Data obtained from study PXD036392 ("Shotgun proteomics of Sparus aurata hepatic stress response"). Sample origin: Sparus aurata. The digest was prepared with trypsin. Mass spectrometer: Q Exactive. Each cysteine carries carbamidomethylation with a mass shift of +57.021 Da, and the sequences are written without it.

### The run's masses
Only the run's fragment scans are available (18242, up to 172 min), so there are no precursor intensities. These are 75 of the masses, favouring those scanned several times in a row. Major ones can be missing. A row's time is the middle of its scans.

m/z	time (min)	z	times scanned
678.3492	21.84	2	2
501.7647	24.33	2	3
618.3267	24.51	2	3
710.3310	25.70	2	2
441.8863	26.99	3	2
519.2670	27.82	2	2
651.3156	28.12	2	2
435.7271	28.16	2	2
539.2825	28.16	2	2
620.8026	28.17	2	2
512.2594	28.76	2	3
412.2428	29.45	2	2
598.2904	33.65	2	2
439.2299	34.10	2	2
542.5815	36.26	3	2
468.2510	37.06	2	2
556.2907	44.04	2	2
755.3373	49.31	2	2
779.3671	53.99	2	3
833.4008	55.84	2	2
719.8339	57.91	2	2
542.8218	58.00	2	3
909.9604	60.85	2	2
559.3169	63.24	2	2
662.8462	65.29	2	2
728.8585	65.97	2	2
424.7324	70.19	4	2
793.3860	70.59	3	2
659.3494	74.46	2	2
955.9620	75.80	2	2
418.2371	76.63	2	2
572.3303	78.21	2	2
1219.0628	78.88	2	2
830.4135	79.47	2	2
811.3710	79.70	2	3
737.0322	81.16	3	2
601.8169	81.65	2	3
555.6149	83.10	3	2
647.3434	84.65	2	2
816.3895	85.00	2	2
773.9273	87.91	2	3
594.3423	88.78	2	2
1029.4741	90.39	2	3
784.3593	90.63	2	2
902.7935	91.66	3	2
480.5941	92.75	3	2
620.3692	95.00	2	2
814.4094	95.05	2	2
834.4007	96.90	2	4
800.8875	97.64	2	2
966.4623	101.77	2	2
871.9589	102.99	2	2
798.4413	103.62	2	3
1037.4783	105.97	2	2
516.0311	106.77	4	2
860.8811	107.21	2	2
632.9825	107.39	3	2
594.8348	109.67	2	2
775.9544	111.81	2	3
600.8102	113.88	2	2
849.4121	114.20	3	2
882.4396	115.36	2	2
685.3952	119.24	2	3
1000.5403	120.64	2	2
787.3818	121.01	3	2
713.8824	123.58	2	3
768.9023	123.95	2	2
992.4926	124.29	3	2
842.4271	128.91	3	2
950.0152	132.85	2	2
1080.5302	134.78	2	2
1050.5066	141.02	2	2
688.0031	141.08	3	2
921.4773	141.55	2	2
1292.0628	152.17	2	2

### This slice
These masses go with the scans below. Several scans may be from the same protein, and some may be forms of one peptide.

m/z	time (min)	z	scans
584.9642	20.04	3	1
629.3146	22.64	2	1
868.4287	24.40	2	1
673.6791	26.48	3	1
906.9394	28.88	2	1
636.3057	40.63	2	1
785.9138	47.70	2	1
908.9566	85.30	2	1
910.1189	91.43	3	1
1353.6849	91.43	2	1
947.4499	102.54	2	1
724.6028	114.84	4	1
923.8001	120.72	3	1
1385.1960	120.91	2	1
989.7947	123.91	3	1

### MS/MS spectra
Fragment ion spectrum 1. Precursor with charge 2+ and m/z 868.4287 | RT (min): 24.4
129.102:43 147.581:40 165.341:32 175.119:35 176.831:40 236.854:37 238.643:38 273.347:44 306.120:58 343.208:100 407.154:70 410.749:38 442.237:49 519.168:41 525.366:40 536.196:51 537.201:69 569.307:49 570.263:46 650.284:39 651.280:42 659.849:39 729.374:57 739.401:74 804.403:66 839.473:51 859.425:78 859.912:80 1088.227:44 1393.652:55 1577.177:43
Matched peaks: y1 (175.12) | y3 (343.21) | y5 (569.31) | b3 (306.12) | b13 (1393.65) | y15-NH3²⁺ (804.40) | precursor-H2O²⁺ (859.43) | precursor-NH3²⁺ (859.91)
Match: [Gln->pyro-Glu]-QGHPVSGTYTRPEPAR (90%)
From: Sulfurtransferase (LOC115576048, A0A671WIK7)

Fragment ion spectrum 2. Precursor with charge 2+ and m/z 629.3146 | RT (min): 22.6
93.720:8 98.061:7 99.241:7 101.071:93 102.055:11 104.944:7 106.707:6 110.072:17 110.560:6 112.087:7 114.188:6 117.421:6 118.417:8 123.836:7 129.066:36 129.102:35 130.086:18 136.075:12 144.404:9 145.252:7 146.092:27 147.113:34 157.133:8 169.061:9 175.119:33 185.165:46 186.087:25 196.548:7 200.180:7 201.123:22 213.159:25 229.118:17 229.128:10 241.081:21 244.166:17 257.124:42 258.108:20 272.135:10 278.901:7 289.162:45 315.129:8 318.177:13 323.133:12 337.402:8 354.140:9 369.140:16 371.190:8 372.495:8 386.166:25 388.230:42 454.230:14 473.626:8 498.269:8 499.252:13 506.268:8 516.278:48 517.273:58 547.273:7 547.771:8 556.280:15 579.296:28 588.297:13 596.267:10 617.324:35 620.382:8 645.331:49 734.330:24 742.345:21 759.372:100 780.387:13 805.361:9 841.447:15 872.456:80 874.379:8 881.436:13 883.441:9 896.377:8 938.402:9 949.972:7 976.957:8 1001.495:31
Matched peaks: y1 (175.12) | y2 (289.16) | y3 (388.23) | y4 (517.27) | y5 (645.33) | y6 (759.37) | y7 (872.46) | y8 (1001.50) | b2 (129.07) | b3 (257.12) | b4 (386.17) | b5 (499.25) | y2-NH3 (272.14) | y6-NH3 (742.35) | y6-H2O²⁺ (371.19) | y9-H2O²⁺ (556.28) | b4-NH3 (369.14) | b6-NH3 (596.27) | a2 (101.07) | a3 (229.13) | int. GQ (186.09) | int. EV-CO (201.12) | int. EV (229.12) | int. QE (258.11) | int. GQE (315.13) | imm(E) (102.06) | imm(R-NH3) (112.09)
Match: AGQELNQEVNR (99%)
From: Transcription factor 25 (basic helix-loop-helix) (TCF25, A0A671UXK5)

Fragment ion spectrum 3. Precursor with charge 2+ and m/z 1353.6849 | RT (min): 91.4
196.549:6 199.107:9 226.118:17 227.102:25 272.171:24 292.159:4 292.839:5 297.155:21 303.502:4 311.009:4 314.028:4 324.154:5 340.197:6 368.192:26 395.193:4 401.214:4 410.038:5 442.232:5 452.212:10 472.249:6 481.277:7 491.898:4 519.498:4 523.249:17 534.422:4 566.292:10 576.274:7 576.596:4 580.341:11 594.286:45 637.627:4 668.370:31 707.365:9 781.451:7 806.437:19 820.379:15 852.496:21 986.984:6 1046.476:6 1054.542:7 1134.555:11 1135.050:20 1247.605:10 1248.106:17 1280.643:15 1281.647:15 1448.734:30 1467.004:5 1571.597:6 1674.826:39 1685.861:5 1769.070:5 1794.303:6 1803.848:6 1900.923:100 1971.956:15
Matched peaks: y2 (272.17) | y3 (401.21) | y4 (472.25) | y6 (668.37) | y7 (781.45) | y8 (852.50) | y10 (1054.54) | y12 (1280.64) | y14 (1448.73) | y16 (1674.83) | y18 (1900.92) | y19 (1971.96) | y22²⁺ (1134.56) | y24²⁺ (1247.61) | b8 (806.44) | int. PE-CO (199.11) | int. PQ (226.12) | int. PE (227.10) | int. PQA (297.16) | int. PEP (324.15) | int. PQAA (368.19) | int. APEP (395.19) | int. PEPQ (452.21) | int. PEPQA (523.25) | int. PEPQAA (594.29) | y22²⁺+i (1135.05) | y24²⁺+i (1248.11) | y12+i (1281.65)
Match: IVPEPQAAPEPEPAPESDALPVAEPR (99%)
From: Reticulon (rtn4a, A0A671YGD4)

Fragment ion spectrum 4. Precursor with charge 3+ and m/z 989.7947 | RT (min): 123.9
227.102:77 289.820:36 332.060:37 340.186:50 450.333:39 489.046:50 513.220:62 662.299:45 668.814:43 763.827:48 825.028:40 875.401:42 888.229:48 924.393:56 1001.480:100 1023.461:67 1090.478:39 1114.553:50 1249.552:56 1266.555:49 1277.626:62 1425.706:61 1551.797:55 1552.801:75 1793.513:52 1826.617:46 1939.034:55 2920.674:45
Matched peaks: y6 (662.30) | y8 (924.39) | y11 (1266.56) | b4 (513.22) | b9 (1023.46) | b11 (1249.55) | int. PEL (340.19)
Match: NNFHPTQPSPEPELINEVFDDDIDGK (60%); alternatively other (40%)
From: Protein scribble homolog (SCRIB, A0A671XTL8), if the peptide is right

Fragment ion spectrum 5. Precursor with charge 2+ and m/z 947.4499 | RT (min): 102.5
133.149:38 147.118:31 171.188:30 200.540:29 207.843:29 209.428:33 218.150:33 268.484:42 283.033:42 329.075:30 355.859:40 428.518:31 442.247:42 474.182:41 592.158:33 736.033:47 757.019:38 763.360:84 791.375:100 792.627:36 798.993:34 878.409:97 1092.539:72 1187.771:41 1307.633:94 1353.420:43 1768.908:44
Matched peaks: y2 (218.15) | y7 (791.38) | y8 (878.41) | y10 (1092.54) | y12 (1307.63) | b5 (474.18)
Match: AASDELSQTISPMVMDAK (90%)
From: Vinculin (VCL, A0A671YIS2)

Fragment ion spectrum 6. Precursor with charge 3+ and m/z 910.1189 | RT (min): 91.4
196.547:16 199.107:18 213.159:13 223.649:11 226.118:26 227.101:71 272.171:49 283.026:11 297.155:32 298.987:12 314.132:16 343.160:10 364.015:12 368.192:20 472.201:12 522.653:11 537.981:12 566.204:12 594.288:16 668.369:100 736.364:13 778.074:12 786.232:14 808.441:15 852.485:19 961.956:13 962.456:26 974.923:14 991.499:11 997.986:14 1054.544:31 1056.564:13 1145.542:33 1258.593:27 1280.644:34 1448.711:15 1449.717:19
Matched peaks: y2 (272.17) | y6 (668.37) | y8 (852.49) | y10 (1054.54) | y12 (1280.64) | y18²⁺ (961.96) | y22²⁺ (1145.54) | y24²⁺ (1258.59) | b2 (213.16) | b14 (1448.71) | int. PE-CO (199.11) | int. PQ (226.12) | int. PE (227.10) | int. PQA (297.16) | int. PES (314.13) | int. PQAA (368.19) | int. PEPQAA (594.29) | y18²⁺+i (962.46) | b14+i (1449.72)
Match: IVPEPQAAPEPEPAPESDALPVAEPR plus a sodium ion in place of a proton (+21.982 Da), site not determined (40%); alternatively other (60%)
From: Reticulon (rtn4a, A0A671YGD4), if the peptide is right

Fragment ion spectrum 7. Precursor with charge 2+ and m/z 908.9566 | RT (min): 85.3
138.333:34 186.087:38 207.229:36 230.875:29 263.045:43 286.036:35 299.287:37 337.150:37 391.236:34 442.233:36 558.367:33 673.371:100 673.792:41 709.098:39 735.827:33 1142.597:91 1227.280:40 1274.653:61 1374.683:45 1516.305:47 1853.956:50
Matched peaks: y3 (391.24) | y6 (673.37) | y11 (1142.60) | y13 (1374.68) | b2 (186.09)
Match: GQASVTMGALNNPNAMLK (90%)
From: IQ motif containing GTPase activating protein 2 (IQGAP2, A0A671TM12)

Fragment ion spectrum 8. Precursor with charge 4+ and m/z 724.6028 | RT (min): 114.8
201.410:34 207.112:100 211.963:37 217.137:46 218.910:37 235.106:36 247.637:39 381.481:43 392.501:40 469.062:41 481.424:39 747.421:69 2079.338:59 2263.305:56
Matched peaks: y6 (747.42) | b2 (235.11) | a2 (207.11)
Match: SFEDITHNIETQEYQVVDVRPYGR (60%); alternatively other (40%)
From: Sulfurtransferase (LOC115576048, A0A671WIK7), if the peptide is right

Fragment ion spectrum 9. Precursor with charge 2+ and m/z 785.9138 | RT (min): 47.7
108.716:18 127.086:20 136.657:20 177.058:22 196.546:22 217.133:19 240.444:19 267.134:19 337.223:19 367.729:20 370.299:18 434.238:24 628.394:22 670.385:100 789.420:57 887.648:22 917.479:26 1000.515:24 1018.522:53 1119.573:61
Matched peaks: y4 (434.24) | y8 (789.42) | y9 (917.48) | y10 (1018.52) | y11 (1119.57) | y10-H2O (1000.52)
Match: SPGPLTTQGGQLTASR (90%)
From: LIM domain and actin-binding protein 1-like (LOC115584052, A0A671YEX2)

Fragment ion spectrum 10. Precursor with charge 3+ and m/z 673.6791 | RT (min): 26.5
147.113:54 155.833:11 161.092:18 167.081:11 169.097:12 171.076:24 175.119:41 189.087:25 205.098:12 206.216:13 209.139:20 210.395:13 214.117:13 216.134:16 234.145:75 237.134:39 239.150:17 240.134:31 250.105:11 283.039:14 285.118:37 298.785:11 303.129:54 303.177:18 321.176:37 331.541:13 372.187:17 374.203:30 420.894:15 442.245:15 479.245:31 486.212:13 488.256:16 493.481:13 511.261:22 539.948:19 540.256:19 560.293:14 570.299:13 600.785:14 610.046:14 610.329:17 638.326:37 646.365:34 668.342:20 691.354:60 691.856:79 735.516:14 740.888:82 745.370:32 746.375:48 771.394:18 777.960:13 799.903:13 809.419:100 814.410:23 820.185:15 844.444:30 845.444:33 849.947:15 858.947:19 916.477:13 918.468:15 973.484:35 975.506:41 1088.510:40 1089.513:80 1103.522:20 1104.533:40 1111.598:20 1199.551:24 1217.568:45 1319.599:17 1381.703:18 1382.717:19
Matched peaks: y1 (147.11) | y2 (234.15) | y3 (321.18) | y3²⁺ (161.09) | y5 (479.25) | y11 (975.51) | y11²⁺ (488.26) | y14 (1381.70) | y14²⁺ (691.35) | y15²⁺ (740.89) | y16²⁺ (809.42) | y17²⁺ (858.95) | b2 (189.09) | b3 (303.13) | b6 (638.33) | b16²⁺ (814.41) | y2-H2O (216.13) | y4-H2O (374.20) | b2-H2O (171.08) | b3-H2O (285.12) | a6 (610.33) | y14²⁺+i (691.86) | y14+i (1382.72)
Match: STNVHVYSRPGASAISASSK (99%)
From: Catalase (CAT, M9P0A8)

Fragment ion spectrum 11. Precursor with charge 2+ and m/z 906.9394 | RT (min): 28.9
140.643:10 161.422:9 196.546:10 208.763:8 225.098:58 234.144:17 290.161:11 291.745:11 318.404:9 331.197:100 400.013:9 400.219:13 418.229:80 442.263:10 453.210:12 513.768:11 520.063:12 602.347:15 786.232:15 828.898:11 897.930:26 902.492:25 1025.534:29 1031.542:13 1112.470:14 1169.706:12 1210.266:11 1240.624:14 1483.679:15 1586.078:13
Matched peaks: y2 (234.14) | y3 (331.20) | y4 (418.23) | y6 (602.35) | y10 (902.49) | y11 (1031.54) | b2 (225.10) | b4 (453.21) | y4-H2O (400.22) | precursor-H2O²⁺ (897.93)
Match: HSLDTNNEGGSVAISPSK (99%)
From: pancreatic elastase II (LOC115584397, A0A671X997)

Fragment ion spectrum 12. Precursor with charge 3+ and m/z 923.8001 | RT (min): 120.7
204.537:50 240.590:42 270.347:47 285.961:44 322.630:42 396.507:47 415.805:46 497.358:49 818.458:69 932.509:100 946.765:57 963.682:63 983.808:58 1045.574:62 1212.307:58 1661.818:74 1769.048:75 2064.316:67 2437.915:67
Matched peaks: y8 (818.46) | y9 (932.51) | y10 (1045.57)
Match: GLETTATYDPATQEFVLNSPTVSSIK (60%); alternatively other (40%)
From: Acyl-coenzyme A oxidase (ACOX1, A0A671YGZ3), if the peptide is right

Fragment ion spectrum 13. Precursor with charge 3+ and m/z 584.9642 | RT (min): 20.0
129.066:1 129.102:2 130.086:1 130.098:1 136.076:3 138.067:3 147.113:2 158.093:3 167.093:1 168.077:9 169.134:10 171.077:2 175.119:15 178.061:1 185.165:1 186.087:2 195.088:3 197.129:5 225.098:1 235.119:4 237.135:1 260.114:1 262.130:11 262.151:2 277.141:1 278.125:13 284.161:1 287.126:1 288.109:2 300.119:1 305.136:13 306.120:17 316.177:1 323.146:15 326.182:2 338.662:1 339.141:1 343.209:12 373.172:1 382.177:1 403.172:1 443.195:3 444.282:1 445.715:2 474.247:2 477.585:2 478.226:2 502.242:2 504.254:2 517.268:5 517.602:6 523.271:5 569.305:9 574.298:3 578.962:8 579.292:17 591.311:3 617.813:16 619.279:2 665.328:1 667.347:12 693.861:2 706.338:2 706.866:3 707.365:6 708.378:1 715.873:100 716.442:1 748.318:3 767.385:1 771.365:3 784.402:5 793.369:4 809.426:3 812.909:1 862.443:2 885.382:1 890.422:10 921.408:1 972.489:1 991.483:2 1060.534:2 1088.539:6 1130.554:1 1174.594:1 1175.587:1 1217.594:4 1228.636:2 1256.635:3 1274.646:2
Relative to scan 1, this peptide measures about 17.03 Da heavier. Recurring here: scan 1's y1, y3 and y5. Moved by the same mass: that scan's b3 to 323.15.
Matched peaks: y1 (175.12) | y3 (343.21) | y5 (569.31) | y10²⁺ (574.30) | y11²⁺ (617.81) | y12²⁺ (667.35) | y13²⁺ (715.87) | y13³⁺ (477.59) | y14²⁺ (784.40) | y14³⁺ (523.27) | y15²⁺ (812.91) | b2 (186.09) | b3 (323.15) | y3-NH3 (326.18) | y6-NH3 (708.38) | y7-NH3 (809.43) | y8-NH3 (972.49) | y10-NH3 (1130.55) | y11-NH3 (1217.59) | y13-H2O²⁺ (706.87) | y13-NH3²⁺ (707.37) | b2-H2O (168.08) | b3-H2O (305.14) | b3-NH3 (306.12) | b4-NH3 (403.17) | b5-NH3 (502.24) | a2 (158.09) | precursor-H2O³⁺ (578.96) | precursor-NH3³⁺ (579.29) | int. GH-CO (167.09) | int. PV-CO (169.13) | int. GH (195.09) | int. PV (197.13) | int. HP (235.12) | int. PVS (284.16) | imm(Y) (136.08)
Match: QGHPVSGTYTRPEPAR (99%)
From: Sulfurtransferase (LOC115576048, A0A671WIK7)

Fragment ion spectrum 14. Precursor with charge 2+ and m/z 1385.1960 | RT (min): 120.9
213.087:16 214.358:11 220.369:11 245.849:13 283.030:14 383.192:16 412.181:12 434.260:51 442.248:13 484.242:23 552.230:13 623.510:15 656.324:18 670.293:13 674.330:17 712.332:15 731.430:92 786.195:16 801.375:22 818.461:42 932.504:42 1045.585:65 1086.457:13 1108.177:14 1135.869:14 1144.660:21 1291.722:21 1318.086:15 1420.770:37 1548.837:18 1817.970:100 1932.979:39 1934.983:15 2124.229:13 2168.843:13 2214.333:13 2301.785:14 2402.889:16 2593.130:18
Matched peaks: y4 (434.26) | y7 (731.43) | y8 (818.46) | y9 (932.50) | y10 (1045.59) | y11 (1144.66) | y12 (1291.72) | y13 (1420.77) | y14 (1548.84) | y17 (1817.97) | y18 (1932.98) | b7 (674.33) | b4-H2O (383.19) | b5-H2O (484.24) | b7-H2O (656.32) | int. DP (213.09)
Match: GLETTATYDPATQEFVLNSPTVSSIK (90%)
From: Acyl-coenzyme A oxidase (ACOX1, A0A671YGZ3)

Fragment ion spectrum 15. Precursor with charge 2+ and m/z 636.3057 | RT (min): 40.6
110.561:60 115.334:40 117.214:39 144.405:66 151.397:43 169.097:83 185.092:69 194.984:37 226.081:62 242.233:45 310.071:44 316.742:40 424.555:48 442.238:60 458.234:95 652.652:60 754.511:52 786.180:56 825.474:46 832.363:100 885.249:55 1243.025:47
Matched peaks: y4 (458.23) | y7 (832.36) | b2 (169.10)
Match: APTGIEMNPGER (90%)
From: Phosphoacetylglucosamine mutase (PGM3, A0A671X0C9)

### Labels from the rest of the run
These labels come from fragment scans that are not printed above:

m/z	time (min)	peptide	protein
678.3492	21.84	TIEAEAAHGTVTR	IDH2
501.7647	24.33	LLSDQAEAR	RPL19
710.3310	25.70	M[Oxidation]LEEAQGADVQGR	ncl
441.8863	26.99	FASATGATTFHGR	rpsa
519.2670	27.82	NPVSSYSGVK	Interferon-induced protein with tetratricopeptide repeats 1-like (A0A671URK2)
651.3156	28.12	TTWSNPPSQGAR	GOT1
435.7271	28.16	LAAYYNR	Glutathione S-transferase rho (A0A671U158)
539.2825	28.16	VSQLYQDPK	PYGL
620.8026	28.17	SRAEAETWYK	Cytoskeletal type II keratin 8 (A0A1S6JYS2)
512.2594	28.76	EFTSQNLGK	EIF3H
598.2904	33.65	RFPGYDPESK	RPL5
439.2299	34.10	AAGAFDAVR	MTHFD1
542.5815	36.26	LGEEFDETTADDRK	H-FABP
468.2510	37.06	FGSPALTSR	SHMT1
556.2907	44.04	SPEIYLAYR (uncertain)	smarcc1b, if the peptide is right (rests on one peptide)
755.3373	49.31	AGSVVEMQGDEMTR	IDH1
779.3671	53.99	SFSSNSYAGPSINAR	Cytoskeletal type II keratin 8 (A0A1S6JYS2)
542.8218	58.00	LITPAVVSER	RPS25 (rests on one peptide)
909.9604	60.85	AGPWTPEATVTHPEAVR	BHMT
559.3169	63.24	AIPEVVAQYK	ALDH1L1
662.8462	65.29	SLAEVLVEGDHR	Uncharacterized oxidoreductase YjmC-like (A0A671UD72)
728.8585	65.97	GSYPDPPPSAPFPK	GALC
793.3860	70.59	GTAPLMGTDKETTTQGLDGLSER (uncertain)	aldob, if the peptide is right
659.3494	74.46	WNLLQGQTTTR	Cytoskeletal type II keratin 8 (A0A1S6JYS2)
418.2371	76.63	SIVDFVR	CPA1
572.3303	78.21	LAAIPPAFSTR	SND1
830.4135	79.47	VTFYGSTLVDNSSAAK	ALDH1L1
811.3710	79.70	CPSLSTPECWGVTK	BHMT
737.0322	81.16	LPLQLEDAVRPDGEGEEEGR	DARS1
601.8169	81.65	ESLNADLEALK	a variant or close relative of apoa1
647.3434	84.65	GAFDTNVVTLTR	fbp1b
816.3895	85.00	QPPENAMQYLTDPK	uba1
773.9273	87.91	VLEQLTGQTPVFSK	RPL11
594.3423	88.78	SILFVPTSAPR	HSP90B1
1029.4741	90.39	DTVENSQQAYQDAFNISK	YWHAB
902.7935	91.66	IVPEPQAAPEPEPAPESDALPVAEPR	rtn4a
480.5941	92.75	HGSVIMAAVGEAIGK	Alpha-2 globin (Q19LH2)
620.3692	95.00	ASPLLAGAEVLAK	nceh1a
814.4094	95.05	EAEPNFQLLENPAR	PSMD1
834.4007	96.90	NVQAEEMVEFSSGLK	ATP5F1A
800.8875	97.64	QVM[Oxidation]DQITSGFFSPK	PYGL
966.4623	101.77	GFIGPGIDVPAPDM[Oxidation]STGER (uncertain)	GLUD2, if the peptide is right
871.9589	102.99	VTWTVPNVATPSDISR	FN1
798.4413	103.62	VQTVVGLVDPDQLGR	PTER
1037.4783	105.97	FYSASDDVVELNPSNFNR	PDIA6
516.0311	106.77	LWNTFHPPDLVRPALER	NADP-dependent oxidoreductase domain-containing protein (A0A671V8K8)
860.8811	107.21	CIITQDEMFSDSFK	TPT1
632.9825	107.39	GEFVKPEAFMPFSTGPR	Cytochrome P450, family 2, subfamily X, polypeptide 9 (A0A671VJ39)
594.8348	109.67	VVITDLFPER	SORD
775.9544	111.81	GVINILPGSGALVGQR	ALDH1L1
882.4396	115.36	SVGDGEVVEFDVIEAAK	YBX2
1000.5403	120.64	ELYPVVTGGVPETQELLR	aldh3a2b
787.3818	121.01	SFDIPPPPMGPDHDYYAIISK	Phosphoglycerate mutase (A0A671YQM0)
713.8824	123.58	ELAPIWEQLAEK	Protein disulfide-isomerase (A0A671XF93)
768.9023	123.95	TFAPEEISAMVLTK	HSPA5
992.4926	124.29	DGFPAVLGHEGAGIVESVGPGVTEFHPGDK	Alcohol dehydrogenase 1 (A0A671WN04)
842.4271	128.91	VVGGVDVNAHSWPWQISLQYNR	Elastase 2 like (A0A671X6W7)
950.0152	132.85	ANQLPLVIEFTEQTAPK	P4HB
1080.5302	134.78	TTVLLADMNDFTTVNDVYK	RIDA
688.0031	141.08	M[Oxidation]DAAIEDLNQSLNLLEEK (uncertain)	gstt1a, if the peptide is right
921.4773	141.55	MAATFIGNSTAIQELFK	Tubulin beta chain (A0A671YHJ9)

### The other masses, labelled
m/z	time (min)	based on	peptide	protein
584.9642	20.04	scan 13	QGHPVSGTYTRPEPAR	Sulfurtransferase (A0A671WIK7)
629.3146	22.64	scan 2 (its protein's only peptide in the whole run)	AGQELNQEVNR	TCF25 (rests on one peptide)
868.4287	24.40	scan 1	[Gln->pyro-Glu]-QGHPVSGTYTRPEPAR	Sulfurtransferase (A0A671WIK7)
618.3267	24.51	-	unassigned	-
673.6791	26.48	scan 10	STNVHVYSRPGASAISASSK	CAT
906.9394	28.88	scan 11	HSLDTNNEGGSVAISPSK	pancreatic elastase II (A0A671X997)
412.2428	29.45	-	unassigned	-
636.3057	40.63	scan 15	APTGIEMNPGER	PGM3
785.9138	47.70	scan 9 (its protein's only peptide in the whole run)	SPGPLTTQGGQLTASR	LIM domain and actin-binding protein 1-like (A0A671YEX2) (rests on one peptide)
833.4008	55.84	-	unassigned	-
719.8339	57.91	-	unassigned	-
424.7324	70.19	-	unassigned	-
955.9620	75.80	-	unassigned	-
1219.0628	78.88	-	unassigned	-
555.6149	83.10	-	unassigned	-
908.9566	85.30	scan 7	GQASVTMGALNNPNAMLK	IQGAP2
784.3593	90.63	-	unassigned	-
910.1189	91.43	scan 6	IVPEPQAAPEPEPAPESDALPVAEPR and a sodium ion in place of a proton (+21.982 Da), position not fixed by the fragments (only a guess)	rtn4a, if the peptide is right
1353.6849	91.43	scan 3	IVPEPQAAPEPEPAPESDALPVAEPR	rtn4a
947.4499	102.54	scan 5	AASDELSQTISPMVMDAK	VCL
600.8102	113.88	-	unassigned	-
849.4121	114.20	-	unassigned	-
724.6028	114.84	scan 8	SFEDITHNIETQEYQVVDVRPYGR (uncertain)	Sulfurtransferase (A0A671WIK7), if the peptide is right
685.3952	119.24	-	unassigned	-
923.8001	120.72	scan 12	GLETTATYDPATQEFVLNSPTVSSIK (uncertain)	ACOX1, if the peptide is right
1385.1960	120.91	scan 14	GLETTATYDPATQEFVLNSPTVSSIK	ACOX1
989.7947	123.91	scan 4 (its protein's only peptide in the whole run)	NNFHPTQPSPEPELINEVFDDDIDGK (uncertain)	SCRIB, if the peptide is right (rests on one peptide)
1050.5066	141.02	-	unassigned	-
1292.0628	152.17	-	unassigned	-